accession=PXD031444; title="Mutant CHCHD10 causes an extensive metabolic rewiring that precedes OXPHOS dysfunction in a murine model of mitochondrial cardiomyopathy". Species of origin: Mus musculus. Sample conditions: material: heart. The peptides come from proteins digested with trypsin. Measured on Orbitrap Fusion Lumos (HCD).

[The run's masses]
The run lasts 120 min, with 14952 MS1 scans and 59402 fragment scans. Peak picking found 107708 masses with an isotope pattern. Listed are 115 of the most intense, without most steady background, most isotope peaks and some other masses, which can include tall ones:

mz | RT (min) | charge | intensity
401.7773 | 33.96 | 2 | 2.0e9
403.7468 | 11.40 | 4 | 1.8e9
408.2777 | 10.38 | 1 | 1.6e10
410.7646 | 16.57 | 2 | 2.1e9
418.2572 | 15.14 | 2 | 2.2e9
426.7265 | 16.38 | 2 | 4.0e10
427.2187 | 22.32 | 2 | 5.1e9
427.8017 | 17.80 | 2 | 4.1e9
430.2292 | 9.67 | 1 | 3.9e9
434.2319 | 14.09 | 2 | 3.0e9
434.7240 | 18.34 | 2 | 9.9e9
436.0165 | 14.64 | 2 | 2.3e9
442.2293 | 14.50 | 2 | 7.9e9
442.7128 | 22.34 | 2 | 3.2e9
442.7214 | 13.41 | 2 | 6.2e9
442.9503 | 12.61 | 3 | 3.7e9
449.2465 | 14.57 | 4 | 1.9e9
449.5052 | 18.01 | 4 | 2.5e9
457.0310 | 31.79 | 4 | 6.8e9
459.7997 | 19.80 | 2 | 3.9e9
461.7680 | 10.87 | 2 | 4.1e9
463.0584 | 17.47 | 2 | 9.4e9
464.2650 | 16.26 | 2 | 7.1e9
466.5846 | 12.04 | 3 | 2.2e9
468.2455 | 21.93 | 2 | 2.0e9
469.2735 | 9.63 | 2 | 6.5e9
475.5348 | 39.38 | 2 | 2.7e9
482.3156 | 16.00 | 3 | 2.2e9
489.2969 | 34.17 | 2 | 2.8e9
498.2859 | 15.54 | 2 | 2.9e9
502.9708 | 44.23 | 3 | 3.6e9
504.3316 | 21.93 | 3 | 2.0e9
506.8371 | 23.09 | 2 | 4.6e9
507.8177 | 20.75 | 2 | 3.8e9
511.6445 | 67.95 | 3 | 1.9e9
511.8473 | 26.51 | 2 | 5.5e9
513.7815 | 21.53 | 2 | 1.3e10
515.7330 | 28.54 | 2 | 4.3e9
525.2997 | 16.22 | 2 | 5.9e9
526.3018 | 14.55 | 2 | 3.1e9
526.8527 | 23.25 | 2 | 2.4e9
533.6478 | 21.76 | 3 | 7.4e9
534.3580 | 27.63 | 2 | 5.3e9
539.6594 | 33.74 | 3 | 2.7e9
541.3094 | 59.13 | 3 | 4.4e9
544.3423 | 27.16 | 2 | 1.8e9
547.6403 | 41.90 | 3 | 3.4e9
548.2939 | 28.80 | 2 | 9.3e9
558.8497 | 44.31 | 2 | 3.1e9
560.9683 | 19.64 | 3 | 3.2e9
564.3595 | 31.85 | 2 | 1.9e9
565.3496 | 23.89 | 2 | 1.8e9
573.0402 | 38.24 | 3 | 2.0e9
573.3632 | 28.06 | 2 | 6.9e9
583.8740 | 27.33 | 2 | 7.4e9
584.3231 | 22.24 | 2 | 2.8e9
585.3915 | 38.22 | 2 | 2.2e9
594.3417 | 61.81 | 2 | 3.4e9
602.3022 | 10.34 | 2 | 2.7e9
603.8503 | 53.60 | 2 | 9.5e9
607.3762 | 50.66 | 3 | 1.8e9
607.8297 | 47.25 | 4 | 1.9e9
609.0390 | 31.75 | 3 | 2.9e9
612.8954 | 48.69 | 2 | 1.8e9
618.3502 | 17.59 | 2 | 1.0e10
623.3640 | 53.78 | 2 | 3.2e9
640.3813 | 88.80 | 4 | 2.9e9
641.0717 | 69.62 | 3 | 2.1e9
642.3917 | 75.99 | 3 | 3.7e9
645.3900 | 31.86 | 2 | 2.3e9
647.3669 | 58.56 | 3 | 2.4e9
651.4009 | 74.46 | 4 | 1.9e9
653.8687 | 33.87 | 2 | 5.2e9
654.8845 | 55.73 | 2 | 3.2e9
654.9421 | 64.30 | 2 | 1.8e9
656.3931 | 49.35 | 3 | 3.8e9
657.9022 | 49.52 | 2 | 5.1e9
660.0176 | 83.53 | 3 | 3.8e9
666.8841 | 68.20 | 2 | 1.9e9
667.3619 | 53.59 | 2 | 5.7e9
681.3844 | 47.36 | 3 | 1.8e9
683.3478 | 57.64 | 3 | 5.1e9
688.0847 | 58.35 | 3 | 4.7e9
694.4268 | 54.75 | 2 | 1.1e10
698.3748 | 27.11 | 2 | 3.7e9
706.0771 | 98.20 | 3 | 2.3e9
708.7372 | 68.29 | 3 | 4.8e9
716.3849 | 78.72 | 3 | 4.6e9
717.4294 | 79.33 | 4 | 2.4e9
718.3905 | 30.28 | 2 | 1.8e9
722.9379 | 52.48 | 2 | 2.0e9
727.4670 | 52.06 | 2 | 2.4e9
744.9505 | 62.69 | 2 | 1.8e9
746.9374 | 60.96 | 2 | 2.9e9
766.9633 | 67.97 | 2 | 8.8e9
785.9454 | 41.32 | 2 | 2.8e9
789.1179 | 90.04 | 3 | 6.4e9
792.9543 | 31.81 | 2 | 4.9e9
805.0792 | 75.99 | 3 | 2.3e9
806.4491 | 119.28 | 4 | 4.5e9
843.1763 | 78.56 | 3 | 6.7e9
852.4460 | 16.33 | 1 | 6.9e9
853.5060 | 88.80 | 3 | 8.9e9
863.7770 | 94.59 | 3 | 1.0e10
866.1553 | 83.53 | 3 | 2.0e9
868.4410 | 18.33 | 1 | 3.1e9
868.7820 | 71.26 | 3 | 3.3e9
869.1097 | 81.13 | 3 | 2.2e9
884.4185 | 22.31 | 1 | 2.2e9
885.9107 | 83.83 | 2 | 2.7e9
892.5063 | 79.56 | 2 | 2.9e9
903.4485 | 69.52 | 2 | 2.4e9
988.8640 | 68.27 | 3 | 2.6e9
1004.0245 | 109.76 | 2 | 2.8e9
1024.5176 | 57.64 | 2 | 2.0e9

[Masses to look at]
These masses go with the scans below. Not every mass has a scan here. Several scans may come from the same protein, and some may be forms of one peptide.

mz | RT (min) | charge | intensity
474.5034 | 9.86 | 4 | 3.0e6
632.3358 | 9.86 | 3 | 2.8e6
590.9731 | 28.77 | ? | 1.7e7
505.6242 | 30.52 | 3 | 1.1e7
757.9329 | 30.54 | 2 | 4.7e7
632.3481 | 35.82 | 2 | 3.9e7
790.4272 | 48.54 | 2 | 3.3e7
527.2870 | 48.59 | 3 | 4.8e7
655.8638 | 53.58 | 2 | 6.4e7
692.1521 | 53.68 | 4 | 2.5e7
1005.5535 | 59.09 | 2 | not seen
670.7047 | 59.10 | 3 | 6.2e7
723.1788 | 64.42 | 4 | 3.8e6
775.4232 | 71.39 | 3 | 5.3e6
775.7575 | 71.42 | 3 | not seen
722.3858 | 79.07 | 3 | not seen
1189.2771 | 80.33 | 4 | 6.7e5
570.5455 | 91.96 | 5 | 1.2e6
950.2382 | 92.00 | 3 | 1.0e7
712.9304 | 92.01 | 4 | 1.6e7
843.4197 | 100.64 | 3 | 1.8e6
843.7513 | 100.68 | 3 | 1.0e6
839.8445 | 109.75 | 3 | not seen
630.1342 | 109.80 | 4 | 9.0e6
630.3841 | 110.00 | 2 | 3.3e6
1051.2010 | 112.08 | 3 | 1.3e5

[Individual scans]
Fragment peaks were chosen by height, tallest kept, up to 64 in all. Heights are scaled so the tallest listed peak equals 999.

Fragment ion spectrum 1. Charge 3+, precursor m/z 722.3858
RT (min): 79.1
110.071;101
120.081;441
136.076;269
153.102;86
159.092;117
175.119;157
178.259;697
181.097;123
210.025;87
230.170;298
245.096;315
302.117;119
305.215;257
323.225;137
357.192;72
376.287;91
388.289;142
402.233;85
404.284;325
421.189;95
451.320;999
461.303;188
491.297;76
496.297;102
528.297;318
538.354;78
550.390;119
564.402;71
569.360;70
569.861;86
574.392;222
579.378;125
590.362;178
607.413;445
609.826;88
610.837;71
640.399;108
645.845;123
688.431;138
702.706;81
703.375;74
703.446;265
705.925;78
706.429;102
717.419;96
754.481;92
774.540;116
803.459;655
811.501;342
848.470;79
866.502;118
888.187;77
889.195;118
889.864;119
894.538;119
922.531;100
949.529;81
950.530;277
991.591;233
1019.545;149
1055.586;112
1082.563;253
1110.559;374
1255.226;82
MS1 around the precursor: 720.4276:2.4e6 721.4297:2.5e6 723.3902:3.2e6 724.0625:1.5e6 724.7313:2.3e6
Interpreted peaks:
immonium F: 120.081
int. PM(+15.99): 245.096
int. PM(+15.99)G: 302.117
whole tag: 305.215
a1: 376.287
b1: 404.284
y1: 451.320
b2: 461.303
y7-CH4SO^2: 496.297
y7^2: 528.297
y2: 550.390
b3: 574.392
y3: 607.413
b4: 688.431
y4: 754.481
b5: 803.459
y5: 811.501
y6-CH4SO: 894.538
a6: 922.531
b6: 950.530
y7-CH4SO: 991.591
y7: 1055.586
a7: 1082.563
b7: 1110.559
Best candidate: (+304.21)-VGINDFC(+57.02)PM(+15.99)GFGVK(+304.21), confident

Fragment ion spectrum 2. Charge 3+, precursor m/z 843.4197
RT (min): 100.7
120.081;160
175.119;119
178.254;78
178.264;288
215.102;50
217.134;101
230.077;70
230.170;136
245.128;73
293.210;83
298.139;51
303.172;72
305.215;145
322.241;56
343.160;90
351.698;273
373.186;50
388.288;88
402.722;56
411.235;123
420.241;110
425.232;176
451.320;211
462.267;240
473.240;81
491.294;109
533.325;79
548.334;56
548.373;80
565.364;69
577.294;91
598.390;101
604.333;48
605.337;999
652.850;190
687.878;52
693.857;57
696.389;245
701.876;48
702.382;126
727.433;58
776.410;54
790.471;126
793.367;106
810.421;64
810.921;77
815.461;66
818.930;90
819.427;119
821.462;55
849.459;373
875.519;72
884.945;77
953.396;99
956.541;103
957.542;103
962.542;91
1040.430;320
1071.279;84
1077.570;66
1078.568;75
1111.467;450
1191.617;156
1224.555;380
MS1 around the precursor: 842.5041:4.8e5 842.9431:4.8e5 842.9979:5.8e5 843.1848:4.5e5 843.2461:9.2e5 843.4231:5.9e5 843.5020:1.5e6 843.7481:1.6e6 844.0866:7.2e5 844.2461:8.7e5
Interpreted peaks:
immonium F: 120.081
y1: 175.119
int. PF-CO: 217.134
int. DN: 230.077
int. PF: 245.128
whole tag: 305.215
int. IDN: 343.160
y4: 462.267
int. PFID: 473.240
b1: 491.294
y5: 577.294
b2: 605.337
y7: 793.367
a4: 821.462
b4: 849.459
y8: 953.396
b5: 962.542
y9: 1040.430
b6: 1077.570
b6 13C: 1078.568
y10: 1111.467
b7: 1191.617
y11: 1224.555
Best candidate: (+304.21)-WNPFIDNIIASC(+57.02)SEDTSVR, confident

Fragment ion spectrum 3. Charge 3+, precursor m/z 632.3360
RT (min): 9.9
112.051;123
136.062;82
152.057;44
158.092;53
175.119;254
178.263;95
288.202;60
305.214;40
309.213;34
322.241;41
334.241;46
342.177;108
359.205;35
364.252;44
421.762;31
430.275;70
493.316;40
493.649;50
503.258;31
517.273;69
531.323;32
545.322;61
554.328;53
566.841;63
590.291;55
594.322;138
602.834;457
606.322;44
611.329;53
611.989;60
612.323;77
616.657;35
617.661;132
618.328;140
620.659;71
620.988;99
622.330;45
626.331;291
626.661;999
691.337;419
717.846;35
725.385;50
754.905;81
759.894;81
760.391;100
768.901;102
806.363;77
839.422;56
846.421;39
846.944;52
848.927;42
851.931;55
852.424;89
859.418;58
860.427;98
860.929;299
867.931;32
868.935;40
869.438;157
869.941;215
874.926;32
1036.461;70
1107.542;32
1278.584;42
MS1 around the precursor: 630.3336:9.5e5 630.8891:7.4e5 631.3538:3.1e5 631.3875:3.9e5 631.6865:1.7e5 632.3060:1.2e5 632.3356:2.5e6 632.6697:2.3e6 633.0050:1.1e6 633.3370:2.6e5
Interpreted peaks:
y1-NH3: 158.092
y1: 175.119
whole tag: 305.214
b2^2: 309.213
y3-NH3: 342.177
y3: 359.205
b4-NH3^2: 421.762
b4^2: 430.275
y5: 503.258
b6^2: 545.322
y6: 590.291
b7-NH3^2: 594.322
b7^2: 602.834
precursor-H2O^3: 626.331
precursor-NH3^3: 626.661
y7: 691.337
y13^2: 717.846
b10^2: 725.385
b11-H2O^2: 759.894
b11-NH3^2: 760.391
b11^2: 768.901
y8: 806.363
b13-H2O^2: 851.931
b13-NH3^2: 852.424
y10: 1036.461
y12: 1278.584
Best candidate: (+304.21)-RRLETEDTSGSPSR, confident

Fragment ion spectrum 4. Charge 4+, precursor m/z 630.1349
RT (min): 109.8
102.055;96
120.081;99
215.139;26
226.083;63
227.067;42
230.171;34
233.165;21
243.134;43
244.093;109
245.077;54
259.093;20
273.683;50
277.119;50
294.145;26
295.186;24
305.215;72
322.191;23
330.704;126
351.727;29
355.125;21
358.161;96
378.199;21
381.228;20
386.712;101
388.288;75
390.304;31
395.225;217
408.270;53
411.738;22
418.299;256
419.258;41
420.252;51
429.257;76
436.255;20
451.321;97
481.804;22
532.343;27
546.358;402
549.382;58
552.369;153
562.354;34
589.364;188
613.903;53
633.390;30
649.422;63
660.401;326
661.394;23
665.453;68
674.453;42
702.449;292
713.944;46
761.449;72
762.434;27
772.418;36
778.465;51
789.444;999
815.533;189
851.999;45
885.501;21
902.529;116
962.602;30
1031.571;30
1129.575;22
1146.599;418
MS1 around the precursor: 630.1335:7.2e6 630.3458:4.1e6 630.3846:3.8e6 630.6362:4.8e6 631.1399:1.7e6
Interpreted peaks:
immonium E: 102.055
immonium F: 120.081
whole tag: 305.215
b1: 419.258
y1: 451.321
b2: 532.343
y4^2: 549.382
y2: 552.369
b3: 589.364
y5^2: 613.903
int. AEK(+304.21): 633.390
y6^2: 649.422
y3: 665.453
a4: 674.453
b4: 702.449
y7^2: 713.944
int. EAEK(+304.21): 762.434
y8^2: 778.465
b5: 815.533
y9^2: 851.999
b6: 962.602
Best candidate: (+304.21)-NIGILFEEAEK(+304.21)LTK(+304.21), confident

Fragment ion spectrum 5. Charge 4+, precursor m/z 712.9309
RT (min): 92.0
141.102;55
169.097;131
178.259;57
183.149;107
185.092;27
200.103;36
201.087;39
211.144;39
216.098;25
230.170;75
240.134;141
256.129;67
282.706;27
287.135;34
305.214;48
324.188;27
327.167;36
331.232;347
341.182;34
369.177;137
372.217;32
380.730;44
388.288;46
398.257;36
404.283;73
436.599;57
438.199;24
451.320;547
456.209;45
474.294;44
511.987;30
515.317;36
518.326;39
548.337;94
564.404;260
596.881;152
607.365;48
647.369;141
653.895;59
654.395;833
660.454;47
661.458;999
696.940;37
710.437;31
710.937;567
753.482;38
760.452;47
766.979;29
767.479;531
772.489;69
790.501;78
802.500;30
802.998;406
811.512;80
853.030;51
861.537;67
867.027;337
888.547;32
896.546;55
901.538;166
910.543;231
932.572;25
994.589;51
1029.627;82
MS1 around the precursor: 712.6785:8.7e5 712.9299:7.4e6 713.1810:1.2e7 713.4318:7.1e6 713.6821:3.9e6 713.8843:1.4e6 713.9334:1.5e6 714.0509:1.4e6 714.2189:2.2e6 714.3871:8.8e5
Interpreted peaks:
int. PA-CO: 141.102
int. PA: 169.097
int. PL-CO: 183.149
int. SP: 185.092
int. AQ: 200.103
int. AE: 201.087
int. PL: 211.144
int. QS: 216.098
int. PAA: 240.134
int. SPA: 256.129
y2^2: 282.706
int. AQS: 287.135
whole tag: 305.214
int. SPAA: 327.167
y3^2: 331.232
int. PAAE: 369.177
b1: 404.283
y1: 451.320
y7^2: 515.317
b2: 518.326
int. K(+304.21)D: 548.337
y2: 564.404
b5^2: 596.881
b3: 647.369
b6^2: 654.395
y3: 661.458
b7^2: 710.937
b4: 760.452
b8^2: 767.479
y4-H2O: 772.489
y4: 790.501
b9^2: 802.998
y5: 861.537
b10^2: 867.027
b11-H2O^2: 901.538
b11^2: 910.543
y6: 932.572
b13^2: 994.589
y7: 1029.627
Best candidate: (+304.21)-VNEIK(+304.21)DILAQSPAAEPLK(+304.21), confident

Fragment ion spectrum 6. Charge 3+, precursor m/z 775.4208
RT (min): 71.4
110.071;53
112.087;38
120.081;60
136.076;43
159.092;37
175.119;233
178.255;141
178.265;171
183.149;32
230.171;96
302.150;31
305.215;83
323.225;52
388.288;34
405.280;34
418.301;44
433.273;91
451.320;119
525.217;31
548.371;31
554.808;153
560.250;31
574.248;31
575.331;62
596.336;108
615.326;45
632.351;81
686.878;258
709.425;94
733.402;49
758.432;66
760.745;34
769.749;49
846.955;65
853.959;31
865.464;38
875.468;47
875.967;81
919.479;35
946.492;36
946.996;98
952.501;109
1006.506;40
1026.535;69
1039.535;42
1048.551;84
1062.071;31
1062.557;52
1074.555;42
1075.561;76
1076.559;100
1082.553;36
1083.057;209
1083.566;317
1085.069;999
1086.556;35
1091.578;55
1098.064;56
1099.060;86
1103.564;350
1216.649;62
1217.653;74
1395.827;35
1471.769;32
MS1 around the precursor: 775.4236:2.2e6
Interpreted peaks:
immonium R-NH3: 112.087
immonium F: 120.081
immonium Y: 136.076
immonium W: 159.092
y1: 175.119
int. PGF: 302.150
whole tag: 305.215
a1: 405.280
b1: 433.273
b6^2: 554.808
y5: 575.331
b2: 596.336
y6-NH3: 615.326
y6: 632.351
y12^2: 686.878
b3: 709.425
y7: 733.402
precursor-NH3^3: 769.749
b11^2: 846.955
b12^2: 875.468
b12^2 13C: 875.967
y8: 919.479
y16^2: 946.492
b5: 952.501
y9: 1006.506
b6-NH3: 1091.578
y10: 1103.564
y11: 1216.649
y11 13C: 1217.653
Best candidate: (+304.21)-QYIQDRIPSWTGPGFVR, confident

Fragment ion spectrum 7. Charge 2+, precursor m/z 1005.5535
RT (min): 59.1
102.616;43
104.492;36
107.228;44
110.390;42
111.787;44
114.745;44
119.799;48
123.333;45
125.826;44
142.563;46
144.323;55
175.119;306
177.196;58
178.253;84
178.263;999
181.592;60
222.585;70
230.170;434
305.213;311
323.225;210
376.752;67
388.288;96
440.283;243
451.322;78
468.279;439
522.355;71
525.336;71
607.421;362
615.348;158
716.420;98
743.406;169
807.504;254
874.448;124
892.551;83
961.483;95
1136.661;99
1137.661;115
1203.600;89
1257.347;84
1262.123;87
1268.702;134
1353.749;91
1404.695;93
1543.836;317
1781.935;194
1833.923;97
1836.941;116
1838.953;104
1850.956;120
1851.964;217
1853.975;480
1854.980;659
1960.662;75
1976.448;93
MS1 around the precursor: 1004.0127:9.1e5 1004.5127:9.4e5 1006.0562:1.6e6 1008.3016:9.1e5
Interpreted peaks:
y1: 175.119
whole tag: 305.213
a1: 440.283
b1: 468.279
y2: 607.421
b2: 615.348
b3: 743.406
y4: 807.504
b4: 874.448
b5: 961.483
y7: 1136.661
y7 13C: 1137.661
b7: 1203.600
Best candidate: (+304.21)-YFQMSLEAEK(+304.21)R, confident

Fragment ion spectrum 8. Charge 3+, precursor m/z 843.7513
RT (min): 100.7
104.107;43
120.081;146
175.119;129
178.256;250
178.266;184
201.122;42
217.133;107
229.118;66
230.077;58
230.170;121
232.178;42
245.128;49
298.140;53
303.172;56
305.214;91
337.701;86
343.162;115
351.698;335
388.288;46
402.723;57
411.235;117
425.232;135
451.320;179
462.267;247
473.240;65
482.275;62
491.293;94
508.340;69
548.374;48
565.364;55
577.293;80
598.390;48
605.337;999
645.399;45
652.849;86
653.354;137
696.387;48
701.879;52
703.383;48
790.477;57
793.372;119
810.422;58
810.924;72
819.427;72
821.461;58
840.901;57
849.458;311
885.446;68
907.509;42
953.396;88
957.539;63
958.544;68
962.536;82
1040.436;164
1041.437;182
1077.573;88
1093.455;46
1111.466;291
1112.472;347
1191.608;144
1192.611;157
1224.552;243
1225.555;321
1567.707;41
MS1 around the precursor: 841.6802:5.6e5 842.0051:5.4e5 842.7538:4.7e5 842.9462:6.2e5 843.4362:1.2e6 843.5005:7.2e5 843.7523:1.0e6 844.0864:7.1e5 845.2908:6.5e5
Interpreted peaks:
immonium F: 120.081
y1: 175.119
int. ID-CO: 201.122
int. PF-CO: 217.133
int. ID: 229.118
int. DN: 230.077
int. PF: 245.128
whole tag: 305.214
int. IDN: 343.162
y4: 462.267
int. PFID: 473.240
b1: 491.293
y5: 577.293
b2: 605.337
y7: 793.372
a4: 821.461
b4: 849.458
y8: 953.396
b5: 962.536
y9: 1040.436
y9 13C: 1041.437
b6: 1077.573
y10-H2O: 1093.455
y10: 1111.466
y10 13C: 1112.472
b7: 1191.608
b7 13C: 1192.611
y11: 1224.552
y11 13C: 1225.555
Best candidate: (+304.21)-WNPFIDNIIASC(+57.02)SEDTSVR at M+1, fairly confident; else (+304.21)-WNPFIDN(+0.98)IIASC(+57.02)SEDTSVR, doubtful
The extra dalton could be deamidation or an isotope peak.

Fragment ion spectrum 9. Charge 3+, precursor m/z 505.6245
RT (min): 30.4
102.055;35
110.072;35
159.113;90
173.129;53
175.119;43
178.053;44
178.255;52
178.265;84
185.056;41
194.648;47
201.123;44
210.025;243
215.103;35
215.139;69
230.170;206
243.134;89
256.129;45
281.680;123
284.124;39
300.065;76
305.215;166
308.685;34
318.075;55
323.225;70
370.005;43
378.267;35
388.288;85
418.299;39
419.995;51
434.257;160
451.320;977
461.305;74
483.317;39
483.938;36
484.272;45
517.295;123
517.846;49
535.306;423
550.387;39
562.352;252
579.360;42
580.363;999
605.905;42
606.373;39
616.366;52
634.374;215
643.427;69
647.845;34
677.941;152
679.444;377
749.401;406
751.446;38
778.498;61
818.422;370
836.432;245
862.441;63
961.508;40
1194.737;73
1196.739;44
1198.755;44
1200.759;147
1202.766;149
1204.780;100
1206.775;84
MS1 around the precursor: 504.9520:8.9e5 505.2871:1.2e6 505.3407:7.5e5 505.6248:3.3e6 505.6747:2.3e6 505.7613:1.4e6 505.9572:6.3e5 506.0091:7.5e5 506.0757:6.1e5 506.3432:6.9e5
Interpreted peaks:
immonium E: 102.055
int. TV-CO: 173.129
int. TV: 201.123
int. VD: 215.103
y2-H2O^2: 281.680
whole tag: 305.215
b1: 434.257
y1: 451.320
b2-H2O: 517.295
b2: 535.306
y2-H2O: 562.352
y2: 580.363
a3: 606.373
b3-H2O: 616.366
b3: 634.374
b4: 749.401
b5-H2O: 818.422
b5: 836.432
Best candidate: (+304.21)-ETVDSVEK(+304.21), confident

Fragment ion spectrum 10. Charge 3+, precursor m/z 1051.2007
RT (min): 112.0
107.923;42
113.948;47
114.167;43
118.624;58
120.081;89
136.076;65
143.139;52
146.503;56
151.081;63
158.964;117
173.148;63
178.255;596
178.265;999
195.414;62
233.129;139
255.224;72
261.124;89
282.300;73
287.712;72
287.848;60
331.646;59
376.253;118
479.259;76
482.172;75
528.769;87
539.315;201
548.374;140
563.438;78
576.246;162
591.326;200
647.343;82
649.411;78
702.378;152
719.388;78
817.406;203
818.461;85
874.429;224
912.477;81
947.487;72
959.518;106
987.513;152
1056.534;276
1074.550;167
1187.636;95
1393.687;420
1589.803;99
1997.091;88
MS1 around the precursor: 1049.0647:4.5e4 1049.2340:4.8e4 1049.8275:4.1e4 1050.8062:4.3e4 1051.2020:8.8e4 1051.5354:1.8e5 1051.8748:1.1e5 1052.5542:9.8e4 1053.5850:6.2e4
Interpreted peaks:
immonium F: 120.081
immonium Y: 136.076
int. PY-CO: 233.129
int. PY: 261.124
b1: 376.253
b2: 539.315
int. PYWE: 576.246
y5: 591.326
b3: 702.378
y6: 719.388
b4: 817.406
y7: 818.461
b5: 874.429
y8: 947.487
a6: 959.518
b6: 987.513
b7-H2O: 1056.534
b7: 1074.550
b8: 1187.636
y11: 1393.687
y13: 1589.803
Best candidate: (+304.21)-AYYN(+0.98)GISLFNNPVPYWEVQPATFR, confident

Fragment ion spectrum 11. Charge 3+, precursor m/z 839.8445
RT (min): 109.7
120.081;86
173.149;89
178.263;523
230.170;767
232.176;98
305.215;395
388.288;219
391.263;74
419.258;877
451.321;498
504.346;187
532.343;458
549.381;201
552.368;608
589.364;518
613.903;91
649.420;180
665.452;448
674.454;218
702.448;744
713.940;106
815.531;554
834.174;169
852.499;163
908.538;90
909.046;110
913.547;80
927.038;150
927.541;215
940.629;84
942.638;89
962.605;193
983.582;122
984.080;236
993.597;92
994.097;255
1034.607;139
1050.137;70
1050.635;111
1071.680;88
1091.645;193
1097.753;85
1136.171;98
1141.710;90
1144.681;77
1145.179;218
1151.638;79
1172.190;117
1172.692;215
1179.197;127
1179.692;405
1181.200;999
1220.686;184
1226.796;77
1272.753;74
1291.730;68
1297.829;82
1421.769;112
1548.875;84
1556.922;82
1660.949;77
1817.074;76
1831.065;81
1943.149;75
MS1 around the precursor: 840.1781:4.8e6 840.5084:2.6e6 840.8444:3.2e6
The same neutral mass as scan 4, at another charge and at about the same time. Shared peaks include scan 4's b6, y1, y2, y3, y4^2, y5^2, y6^2 and y7^2.
Interpreted peaks:
immonium F: 120.081
whole tag: 305.215
a1: 391.263
b1: 419.258
y1: 451.321
a2: 504.346
b2: 532.343
y4^2: 549.381
y2: 552.368
b3: 589.364
y5^2: 613.903
y6^2: 649.420
y3: 665.452
a4: 674.454
b4: 702.448
y7^2: 713.940
b5: 815.531
precursor-NH3^3: 834.174
y10^2: 908.538
y10^2 13C: 909.046
b11^2: 927.038
b11^2 13C: 927.541
b6: 962.605
b12^2: 983.582
b12^2 13C: 984.080
y12^2: 993.597
y13^2: 1050.137
y13^2 13C: 1050.635
b7: 1091.645
y4: 1097.753
b8: 1220.686
y5: 1226.796
b9: 1291.730
y6: 1297.829
Best candidate: (+304.21)-NIGILFEEAEK(+304.21)LTK(+304.21), confident

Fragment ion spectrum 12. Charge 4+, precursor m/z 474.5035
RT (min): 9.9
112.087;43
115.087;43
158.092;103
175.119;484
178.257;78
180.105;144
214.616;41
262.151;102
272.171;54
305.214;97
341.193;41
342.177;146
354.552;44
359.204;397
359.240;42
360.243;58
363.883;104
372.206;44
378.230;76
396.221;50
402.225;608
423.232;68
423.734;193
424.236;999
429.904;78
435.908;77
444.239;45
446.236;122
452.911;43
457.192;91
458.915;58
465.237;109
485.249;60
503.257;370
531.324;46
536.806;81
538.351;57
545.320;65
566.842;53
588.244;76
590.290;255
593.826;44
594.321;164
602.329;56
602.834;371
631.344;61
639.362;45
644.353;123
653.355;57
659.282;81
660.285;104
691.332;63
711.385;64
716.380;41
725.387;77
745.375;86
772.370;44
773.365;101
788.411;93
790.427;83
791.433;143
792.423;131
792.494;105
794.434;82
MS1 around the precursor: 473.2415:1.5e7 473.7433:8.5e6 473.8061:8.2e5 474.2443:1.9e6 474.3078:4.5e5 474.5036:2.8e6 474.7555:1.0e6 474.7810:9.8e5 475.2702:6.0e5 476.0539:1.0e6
The same neutral mass as scan 3, at another charge and at about the same time. Recurring here: that scan's b6^2, b7^2, b10^2, y1, y3, y5, y6 and y7.
Interpreted peaks:
immonium R-NH3: 112.087
y1-NH3: 158.092
y1: 175.119
y3^2: 180.105
y4-H2O^2: 214.616
y2: 262.151
whole tag: 305.214
y3-H2O: 341.193
y3-NH3: 342.177
y3: 359.204
b6^3: 363.883
b7^3: 402.225
b8^3: 435.908
y4: 446.236
y5-H2O: 485.249
y5: 503.257
b6-NH3^2: 536.806
b6^2: 545.320
y6: 590.290
b7-H2O^2: 593.826
b7-NH3^2: 594.321
b7^2: 602.834
b8-H2O^2: 644.353
b8^2: 653.355
y7: 691.332
b10-H2O^2: 716.380
b10^2: 725.387
Best candidate: (+304.21)-RRLETEDTSGSPSR, confident

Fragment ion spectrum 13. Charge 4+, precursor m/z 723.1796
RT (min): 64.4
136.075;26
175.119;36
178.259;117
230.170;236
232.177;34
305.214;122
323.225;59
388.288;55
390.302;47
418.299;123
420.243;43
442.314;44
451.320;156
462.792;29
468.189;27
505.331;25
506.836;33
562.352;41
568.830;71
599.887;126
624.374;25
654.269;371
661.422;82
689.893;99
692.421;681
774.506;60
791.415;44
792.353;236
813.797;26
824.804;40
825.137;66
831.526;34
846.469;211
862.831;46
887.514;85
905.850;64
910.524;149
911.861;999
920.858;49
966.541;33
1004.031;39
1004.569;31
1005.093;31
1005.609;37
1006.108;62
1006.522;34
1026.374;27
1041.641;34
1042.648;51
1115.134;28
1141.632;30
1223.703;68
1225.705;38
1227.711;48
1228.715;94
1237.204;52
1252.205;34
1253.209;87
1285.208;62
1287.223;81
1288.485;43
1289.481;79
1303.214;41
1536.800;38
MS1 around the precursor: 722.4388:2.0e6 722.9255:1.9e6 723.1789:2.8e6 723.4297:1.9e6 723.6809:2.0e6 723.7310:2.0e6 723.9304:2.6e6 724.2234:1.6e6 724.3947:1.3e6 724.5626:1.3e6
Interpreted peaks:
immonium Y: 136.075
whole tag: 305.214
a1: 390.302
b1: 418.299
y2^2: 442.314
y1: 451.320
b2: 505.331
y3^2: 506.836
b3: 562.352
y5^2: 599.887
b9^2: 624.374
b4: 661.422
b5: 774.506
b17^3: 813.797
y17^3: 824.804
y17^3 13C: 825.137
b6: 831.526
b13^2: 846.469
b16^2: 1004.031
y14^2: 1115.134
Best candidate: (+304.21)-ISGVIGPYRETVDSVEK(+304.21)K(+304.21), confident

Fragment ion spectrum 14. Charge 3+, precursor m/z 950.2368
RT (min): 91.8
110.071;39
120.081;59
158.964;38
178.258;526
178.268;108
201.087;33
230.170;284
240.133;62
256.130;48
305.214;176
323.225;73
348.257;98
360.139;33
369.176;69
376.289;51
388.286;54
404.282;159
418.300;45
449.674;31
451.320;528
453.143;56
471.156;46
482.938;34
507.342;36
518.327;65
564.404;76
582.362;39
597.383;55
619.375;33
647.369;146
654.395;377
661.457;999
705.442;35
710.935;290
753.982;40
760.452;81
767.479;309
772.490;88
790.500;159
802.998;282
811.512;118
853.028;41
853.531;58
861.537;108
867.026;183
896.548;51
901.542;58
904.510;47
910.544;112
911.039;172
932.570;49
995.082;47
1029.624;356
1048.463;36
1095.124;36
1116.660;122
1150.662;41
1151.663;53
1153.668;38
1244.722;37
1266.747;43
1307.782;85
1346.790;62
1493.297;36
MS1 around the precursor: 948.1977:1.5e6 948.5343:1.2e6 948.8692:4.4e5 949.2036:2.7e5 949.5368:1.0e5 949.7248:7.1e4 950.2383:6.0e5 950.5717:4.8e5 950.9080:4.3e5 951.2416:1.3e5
The same neutral mass as scan 5, in a different charge state and at about the same time. Shared peaks include that scan's b11^2, y1, y2, y3, y4, y5, y6 and y7.
Interpreted peaks:
int. AE: 201.087
int. PAA: 240.133
int. SPA: 256.130
whole tag: 305.214
int. PAAE: 369.176
a1: 376.289
b1: 404.282
y1: 451.320
b2: 518.327
y2: 564.404
a3: 619.375
b3: 647.369
b6^2: 654.395
y3: 661.457
b7^2: 710.935
b4: 760.452
b8^2: 767.479
y4-H2O: 772.490
y4: 790.500
b9^2: 802.998
y5: 861.537
b10^2: 867.026
b11-H2O^2: 901.542
b11^2: 910.544
b11^2 13C: 911.039
y6: 932.570
y7: 1029.624
y8: 1116.660
y9: 1244.722
b6: 1307.782
Best candidate: (+304.21)-VNEIK(+304.21)DILAQSPAAEPLK(+304.21), confident

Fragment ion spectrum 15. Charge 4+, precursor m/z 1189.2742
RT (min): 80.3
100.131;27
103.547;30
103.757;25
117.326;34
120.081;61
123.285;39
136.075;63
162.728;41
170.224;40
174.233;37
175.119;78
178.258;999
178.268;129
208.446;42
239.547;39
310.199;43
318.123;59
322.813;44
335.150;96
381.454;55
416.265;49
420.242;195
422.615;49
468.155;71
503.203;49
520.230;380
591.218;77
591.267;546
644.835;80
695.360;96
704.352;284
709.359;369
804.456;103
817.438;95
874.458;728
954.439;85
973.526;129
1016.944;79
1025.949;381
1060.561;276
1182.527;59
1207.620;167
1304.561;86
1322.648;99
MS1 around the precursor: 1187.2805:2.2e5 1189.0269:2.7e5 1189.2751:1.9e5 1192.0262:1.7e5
Interpreted peaks:
immonium F: 120.081
immonium Y: 136.075
y1: 175.119
y2-NH3: 318.123
y2: 335.150
b1: 420.242
y4-NH3: 503.203
y4: 520.230
y5: 591.267
b8^2: 644.835
y6: 704.352
b9^2: 709.359
b4: 804.456
y7: 817.438
y8: 874.458
y9: 973.526
b14-H2O^2: 1016.944
b14^2: 1025.949
y10: 1060.561
y11: 1207.620
y12: 1322.648
Best candidate: (+304.21)-DIRDPNLC(+57.02)EPC(+57.02)TC(+57.02)DPAGSEN(+0.98)GGIC(+57.02)DGYTDFSVGLIAGQC(+57.02)R at M+2, fairly confident

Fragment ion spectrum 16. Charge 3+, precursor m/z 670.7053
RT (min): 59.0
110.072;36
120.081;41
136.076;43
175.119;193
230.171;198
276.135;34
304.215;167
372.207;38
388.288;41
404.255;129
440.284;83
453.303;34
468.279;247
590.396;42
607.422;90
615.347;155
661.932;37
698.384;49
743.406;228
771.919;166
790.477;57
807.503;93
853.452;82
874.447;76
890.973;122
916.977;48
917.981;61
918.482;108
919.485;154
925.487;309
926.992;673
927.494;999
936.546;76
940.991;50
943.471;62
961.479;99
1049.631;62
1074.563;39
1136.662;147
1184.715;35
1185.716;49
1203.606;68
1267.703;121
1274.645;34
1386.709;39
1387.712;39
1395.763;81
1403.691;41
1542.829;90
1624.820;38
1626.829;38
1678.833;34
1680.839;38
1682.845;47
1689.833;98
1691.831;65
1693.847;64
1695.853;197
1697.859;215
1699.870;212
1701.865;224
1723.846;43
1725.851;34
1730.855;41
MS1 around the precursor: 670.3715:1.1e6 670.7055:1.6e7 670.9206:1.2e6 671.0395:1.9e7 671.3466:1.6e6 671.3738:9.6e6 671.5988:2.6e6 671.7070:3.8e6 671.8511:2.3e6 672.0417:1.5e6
The same neutral mass as scan 7, in a different charge state and at about the same time. Recurring here: that scan's b3, b4, b5, b7, y1, y2, y4 and y7.
Interpreted peaks:
immonium F: 120.081
immonium Y: 136.076
y1: 175.119
y2^2: 304.215
y4^2: 404.255
a1: 440.284
b1: 468.279
y2-NH3: 590.396
y2: 607.422
b2: 615.347
y9^2: 698.384
b3: 743.406
y10^2: 771.919
y4-NH3: 790.477
y4: 807.503
b4: 874.447
y5: 936.546
b5-H2O: 943.471
b5: 961.479
y6: 1049.631
b6: 1074.563
y7: 1136.662
b7: 1203.606
y8: 1267.703
b8: 1274.645
y9: 1395.763
b9: 1403.691
y10: 1542.829
Best candidate: (+304.21)-YFQMSLEAEK(+304.21)R, confident

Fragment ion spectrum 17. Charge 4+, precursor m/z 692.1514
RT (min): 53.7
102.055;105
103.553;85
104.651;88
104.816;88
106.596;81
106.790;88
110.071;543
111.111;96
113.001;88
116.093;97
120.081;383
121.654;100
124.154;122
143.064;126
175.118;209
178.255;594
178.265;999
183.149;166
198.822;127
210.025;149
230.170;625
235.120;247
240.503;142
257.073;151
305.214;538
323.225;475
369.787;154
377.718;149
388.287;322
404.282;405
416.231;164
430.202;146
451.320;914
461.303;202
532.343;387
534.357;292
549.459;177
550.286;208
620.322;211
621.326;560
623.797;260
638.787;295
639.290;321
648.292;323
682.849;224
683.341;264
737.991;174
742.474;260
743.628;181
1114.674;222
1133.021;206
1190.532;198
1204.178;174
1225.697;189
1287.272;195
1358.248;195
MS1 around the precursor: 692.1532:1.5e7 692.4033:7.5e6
Interpreted peaks: none
Best candidate: unidentified

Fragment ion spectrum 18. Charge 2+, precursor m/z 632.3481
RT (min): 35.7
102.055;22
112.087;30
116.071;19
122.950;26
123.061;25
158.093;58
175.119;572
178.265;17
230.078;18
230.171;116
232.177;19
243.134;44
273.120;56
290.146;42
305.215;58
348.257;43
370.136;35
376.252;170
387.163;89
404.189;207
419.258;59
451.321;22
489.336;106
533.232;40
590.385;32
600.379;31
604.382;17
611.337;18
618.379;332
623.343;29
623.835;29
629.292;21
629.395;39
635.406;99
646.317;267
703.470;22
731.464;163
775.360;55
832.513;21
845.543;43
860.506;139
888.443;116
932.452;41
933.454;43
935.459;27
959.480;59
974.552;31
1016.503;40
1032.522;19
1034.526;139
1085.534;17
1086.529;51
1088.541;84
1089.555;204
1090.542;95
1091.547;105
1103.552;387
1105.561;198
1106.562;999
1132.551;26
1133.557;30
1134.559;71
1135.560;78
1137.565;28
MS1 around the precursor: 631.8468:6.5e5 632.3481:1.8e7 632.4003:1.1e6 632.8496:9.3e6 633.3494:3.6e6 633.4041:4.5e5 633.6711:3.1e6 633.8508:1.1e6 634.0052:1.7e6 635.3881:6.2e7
Interpreted peaks:
immonium E: 102.055
immonium R-NH3: 112.087
y1-NH3: 158.093
y1: 175.119
int. ND: 230.078
int. LE: 243.134
y2-NH3: 273.120
y2: 290.146
whole tag: 305.215
a1: 348.257
b1: 376.252
y3-NH3: 387.163
y3: 404.189
b2: 489.336
y4: 533.232
a3: 590.385
b3: 618.379
precursor-H2O^2: 623.343
precursor-NH3^2: 623.835
y5-NH3: 629.292
y5: 646.317
a4: 703.470
b4: 731.464
y6: 775.360
a5: 832.513
b5: 860.506
y7: 888.443
b6: 974.552
Best candidate: (+304.21)-ALELENDR, confident

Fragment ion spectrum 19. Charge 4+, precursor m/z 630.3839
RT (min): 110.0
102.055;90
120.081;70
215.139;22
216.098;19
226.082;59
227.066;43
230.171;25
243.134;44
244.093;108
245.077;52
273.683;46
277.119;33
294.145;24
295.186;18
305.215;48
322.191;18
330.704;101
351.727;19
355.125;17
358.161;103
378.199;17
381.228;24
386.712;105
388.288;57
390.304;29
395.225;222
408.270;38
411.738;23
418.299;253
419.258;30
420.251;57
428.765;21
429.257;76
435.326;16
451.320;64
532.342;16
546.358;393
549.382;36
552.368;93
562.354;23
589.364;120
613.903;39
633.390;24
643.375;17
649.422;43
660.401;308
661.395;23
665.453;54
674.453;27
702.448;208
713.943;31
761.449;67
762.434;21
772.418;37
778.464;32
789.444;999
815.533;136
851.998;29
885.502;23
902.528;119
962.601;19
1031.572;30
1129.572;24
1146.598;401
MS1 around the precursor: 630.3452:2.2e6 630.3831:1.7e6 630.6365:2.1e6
Interpreted peaks:
immonium E: 102.055
immonium F: 120.081
whole tag: 305.215
b1: 419.258
y1: 451.320
b2: 532.342
y4^2: 549.382
y2: 552.368
b3: 589.364
y5^2: 613.903
y6^2: 649.422
y3: 665.453
a4: 674.453
b4: 702.448
y7^2: 713.943
y8^2: 778.464
b5: 815.533
y9^2: 851.998
b6: 962.601
Best candidate: (+304.21)-NIGILFEEAEK(+304.21)LTK(+304.21) at M+1, confident

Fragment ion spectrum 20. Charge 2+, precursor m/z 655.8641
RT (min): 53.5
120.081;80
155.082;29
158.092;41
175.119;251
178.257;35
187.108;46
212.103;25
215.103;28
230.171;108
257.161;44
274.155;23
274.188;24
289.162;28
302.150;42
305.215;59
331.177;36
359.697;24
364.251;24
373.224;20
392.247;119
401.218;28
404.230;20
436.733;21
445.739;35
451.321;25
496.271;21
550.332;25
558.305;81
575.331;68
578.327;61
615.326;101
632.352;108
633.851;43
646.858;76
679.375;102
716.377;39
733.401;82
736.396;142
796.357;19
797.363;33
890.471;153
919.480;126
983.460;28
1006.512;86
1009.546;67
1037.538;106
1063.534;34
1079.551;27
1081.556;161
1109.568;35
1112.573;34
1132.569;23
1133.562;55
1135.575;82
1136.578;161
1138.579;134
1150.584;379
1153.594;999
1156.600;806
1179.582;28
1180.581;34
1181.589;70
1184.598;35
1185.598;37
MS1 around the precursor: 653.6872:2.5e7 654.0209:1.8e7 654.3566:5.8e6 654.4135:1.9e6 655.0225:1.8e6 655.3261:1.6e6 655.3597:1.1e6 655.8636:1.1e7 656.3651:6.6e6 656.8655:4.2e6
Relative to scan 6, this peptide measures about 1013.53 Da lighter. Recurring here: that scan's y1, y5, y6, y7 and y8.
Interpreted peaks:
immonium F: 120.081
y1-NH3: 158.092
y1: 175.119
int. GPG: 212.103
y2-NH3: 257.161
y2: 274.188
int. PGF: 302.150
whole tag: 305.215
a1: 364.251
b1: 392.247
int. PGFV: 401.218
y3-NH3: 404.230
a2: 550.332
y5-NH3: 558.305
y5: 575.331
b2: 578.327
y6-NH3: 615.326
y6: 632.352
precursor-H2O^2: 646.858
b3: 679.375
y7-NH3: 716.377
y7: 733.401
b4: 736.396
b6: 890.471
y8: 919.480
a7: 1009.546
b7: 1037.538
Best candidate: (+304.21)-SWTGPGFVR, confident

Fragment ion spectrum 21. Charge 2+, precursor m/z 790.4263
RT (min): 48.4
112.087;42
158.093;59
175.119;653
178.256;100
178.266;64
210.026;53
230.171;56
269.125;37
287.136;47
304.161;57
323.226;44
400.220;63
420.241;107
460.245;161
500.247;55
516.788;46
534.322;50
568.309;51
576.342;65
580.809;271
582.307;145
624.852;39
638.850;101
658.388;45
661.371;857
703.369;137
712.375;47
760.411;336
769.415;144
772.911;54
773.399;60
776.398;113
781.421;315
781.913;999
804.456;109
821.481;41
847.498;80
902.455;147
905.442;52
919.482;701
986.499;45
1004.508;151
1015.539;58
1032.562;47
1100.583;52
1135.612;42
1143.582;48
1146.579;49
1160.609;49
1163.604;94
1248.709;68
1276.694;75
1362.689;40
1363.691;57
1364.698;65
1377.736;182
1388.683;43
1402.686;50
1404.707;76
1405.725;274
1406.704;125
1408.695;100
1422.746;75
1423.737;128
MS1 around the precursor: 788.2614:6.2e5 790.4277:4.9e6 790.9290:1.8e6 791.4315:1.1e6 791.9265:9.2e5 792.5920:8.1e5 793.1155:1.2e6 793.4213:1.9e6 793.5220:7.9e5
Interpreted peaks:
immonium R-NH3: 112.087
y1-NH3: 158.093
y1: 175.119
y2-NH3: 287.136
y2: 304.161
y3-NH3: 400.220
b1: 420.241
b5^2: 460.245
int. RVED: 500.247
b6^2: 516.788
b2: 576.342
y9^2: 580.809
b7^2: 582.307
b8^2: 638.850
b3-NH3: 658.388
y5: 661.371
b9^2: 703.369
y6: 776.398
precursor-H2O^2: 781.421
precursor-NH3^2: 781.913
b4: 804.456
b5-NH3: 902.455
y7: 905.442
b5: 919.482
y8-H2O: 986.499
y8: 1004.508
b6-NH3: 1015.539
b6: 1032.562
a7: 1135.612
y9-NH3: 1143.582
b7-NH3: 1146.579
y9: 1160.609
b7: 1163.604
b8: 1276.694
a9: 1377.736
b9: 1405.725
Best candidate: (+304.21)-DRVEDLMLER, confident

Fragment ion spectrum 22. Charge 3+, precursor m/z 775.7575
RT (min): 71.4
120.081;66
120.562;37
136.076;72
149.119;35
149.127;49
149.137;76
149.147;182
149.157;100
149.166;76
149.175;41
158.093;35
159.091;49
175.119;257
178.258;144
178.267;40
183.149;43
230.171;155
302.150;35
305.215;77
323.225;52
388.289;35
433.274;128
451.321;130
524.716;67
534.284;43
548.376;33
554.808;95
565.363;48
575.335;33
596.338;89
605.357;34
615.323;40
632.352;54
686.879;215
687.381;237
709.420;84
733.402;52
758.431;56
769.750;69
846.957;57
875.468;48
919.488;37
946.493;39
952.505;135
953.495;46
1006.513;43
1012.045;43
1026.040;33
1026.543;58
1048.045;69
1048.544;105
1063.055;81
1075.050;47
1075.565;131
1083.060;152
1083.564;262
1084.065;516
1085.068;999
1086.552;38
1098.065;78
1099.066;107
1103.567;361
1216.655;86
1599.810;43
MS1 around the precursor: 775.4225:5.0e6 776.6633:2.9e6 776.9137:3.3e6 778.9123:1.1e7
Interpreted peaks:
immonium F: 120.081
immonium Y: 136.076
y1-NH3: 158.093
immonium W: 159.091
y1: 175.119
int. PGF: 302.150
whole tag: 305.215
b1: 433.274
b6^2: 554.808
y5: 575.335
b2: 596.338
y6-NH3: 615.323
y6: 632.352
y12^2: 686.879
y12^2 13C: 687.381
b3: 709.420
y7: 733.402
precursor-NH3^3: 769.750
b11^2: 846.957
b12^2: 875.468
y8: 919.488
y16^2: 946.493
b5: 952.505
y9: 1006.513
b15^2: 1026.040
b15^2 13C: 1026.543
b16^2: 1075.565
y10-NH3: 1086.552
y10: 1103.567
y11: 1216.655
Best candidate: (+304.21)-QYIQDRIPSWTGPGFVR at M+1, confident

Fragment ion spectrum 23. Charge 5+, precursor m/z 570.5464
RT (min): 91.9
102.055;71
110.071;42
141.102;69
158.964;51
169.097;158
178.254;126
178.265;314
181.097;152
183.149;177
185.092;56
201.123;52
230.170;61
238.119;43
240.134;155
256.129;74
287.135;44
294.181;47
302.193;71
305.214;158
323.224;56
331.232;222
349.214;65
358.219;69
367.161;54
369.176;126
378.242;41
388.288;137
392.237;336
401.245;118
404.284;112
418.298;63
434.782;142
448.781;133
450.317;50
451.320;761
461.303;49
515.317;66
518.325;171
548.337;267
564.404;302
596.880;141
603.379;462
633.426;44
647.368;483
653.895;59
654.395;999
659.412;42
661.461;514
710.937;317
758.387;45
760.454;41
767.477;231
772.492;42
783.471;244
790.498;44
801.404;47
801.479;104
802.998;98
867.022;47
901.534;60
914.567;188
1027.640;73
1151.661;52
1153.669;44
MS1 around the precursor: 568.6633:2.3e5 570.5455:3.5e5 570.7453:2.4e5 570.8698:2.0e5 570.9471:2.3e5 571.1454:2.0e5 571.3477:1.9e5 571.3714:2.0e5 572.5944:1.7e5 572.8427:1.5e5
Same neutral mass as scan 5, in a different charge state and at about the same time. Recurring here: scan 5's b9^2, b10^2, y1, y2, y3, y3^2, y4 and y7^2.
Interpreted peaks:
immonium E: 102.055
int. PA-CO: 141.102
int. PA: 169.097
int. SP: 185.092
int. SPA-H2O: 238.119
int. PAA: 240.134
int. SPA: 256.129
int. AQS: 287.135
whole tag: 305.214
y3^2: 331.232
int. PAAE: 369.176
b1: 404.284
y1: 451.320
y7^2: 515.317
b2: 518.325
int. K(+304.21)D: 548.337
y2: 564.404
b5^2: 596.880
b3: 647.368
b6^2: 654.395
y3: 661.461
b7^2: 710.937
b4: 760.454
b8^2: 767.477
y4-H2O: 772.492
y4: 790.498
b9^2: 802.998
b10^2: 867.022
b11-H2O^2: 901.534
y6-H2O: 914.567
Best candidate: (+304.21)-VNEIK(+304.21)DILAQSPAAEPLK(+304.21), confident

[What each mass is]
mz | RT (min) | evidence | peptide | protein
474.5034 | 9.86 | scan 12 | (+304.21)-RRLETEDTSGSPSR | Lmnb2
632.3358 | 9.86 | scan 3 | (+304.21)-RRLETEDTSGSPSR | Lmnb2
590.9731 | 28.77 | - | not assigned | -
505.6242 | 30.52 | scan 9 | (+304.21)-ETVDSVEK(+304.21) | Lamb1
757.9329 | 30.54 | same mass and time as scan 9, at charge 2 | (+304.21)-ETVDSVEK(+304.21) | Lamb1
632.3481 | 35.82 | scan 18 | (+304.21)-ALELENDR | Lmnb2
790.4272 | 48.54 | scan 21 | (+304.21)-DRVEDLMLER | Lamb1
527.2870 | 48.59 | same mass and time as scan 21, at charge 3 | (+304.21)-DRVEDLMLER | Lamb1
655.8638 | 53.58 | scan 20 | (+304.21)-SWTGPGFVR | Lamb1 (or a close relative)
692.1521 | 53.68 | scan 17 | not assigned | -
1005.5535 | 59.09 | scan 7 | (+304.21)-YFQMSLEAEK(+304.21)R | Lamb1
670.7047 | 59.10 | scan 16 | (+304.21)-YFQMSLEAEK(+304.21)R | Lamb1
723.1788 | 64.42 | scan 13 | (+304.21)-ISGVIGPYRETVDSVEK(+304.21)K(+304.21) | Lamb1
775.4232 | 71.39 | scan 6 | (+304.21)-QYIQDRIPSWTGPGFVR | Lamb1
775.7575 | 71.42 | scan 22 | (+304.21)-QYIQDRIPSWTGPGFVR at M+1 | Lamb1
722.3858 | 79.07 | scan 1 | (+304.21)-VGINDFC(+57.02)PM(+15.99)GFGVK(+304.21) | Bgn
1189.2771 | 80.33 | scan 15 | (+304.21)-DIRDPNLC(+57.02)EPC(+57.02)TC(+57.02)DPAGSEN(+0.98)GGIC(+57.02)DGYTDFSVGLIAGQC(+57.02)R at M+2 | Lamb1
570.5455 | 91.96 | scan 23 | (+304.21)-VNEIK(+304.21)DILAQSPAAEPLK(+304.21) | Lamb1
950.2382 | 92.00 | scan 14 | (+304.21)-VNEIK(+304.21)DILAQSPAAEPLK(+304.21) | Lamb1
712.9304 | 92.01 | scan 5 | (+304.21)-VNEIK(+304.21)DILAQSPAAEPLK(+304.21) | Lamb1
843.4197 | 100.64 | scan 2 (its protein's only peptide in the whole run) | (+304.21)-WNPFIDNIIASC(+57.02)SEDTSVR | Coro2b (rests on one peptide)
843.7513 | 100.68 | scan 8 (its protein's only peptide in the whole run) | (+304.21)-WNPFIDNIIASC(+57.02)SEDTSVR at M+1 | Coro2b (rests on one peptide)
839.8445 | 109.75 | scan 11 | (+304.21)-NIGILFEEAEK(+304.21)LTK(+304.21) | Lamb1
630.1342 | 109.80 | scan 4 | (+304.21)-NIGILFEEAEK(+304.21)LTK(+304.21) | Lamb1
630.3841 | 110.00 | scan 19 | (+304.21)-NIGILFEEAEK(+304.21)LTK(+304.21) at M+1 | Lamb1
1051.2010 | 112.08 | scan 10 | (+304.21)-AYYN(+0.98)GISLFNNPVPYWEVQPATFR | Bgn

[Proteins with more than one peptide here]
- Scans 1 and 10: 2 peptides of Biglycan (Bgn, P28653). These scans cover residues 316-329 and 331-354 of its 369 residues.
- Scans 3, 12 and 18: 2 peptides of Lamin-B2 (Lmnb2, P21619). These scans cover residues 44-51 and 417-430 of its 596 residues.
- Scans 4, 5, 6, 7, 9, 11, 13, 14, 15, 16, 19, 20, 21, 22 and 23: 9 peptides of Laminin subunit beta-1 (Lamb1, P02469). These scans cover residues 388-427, 574-590, 1209-1258, 1324-1334 and 1354-1363 of its 1786 residues. 1 of the peptides could also come from a close relative.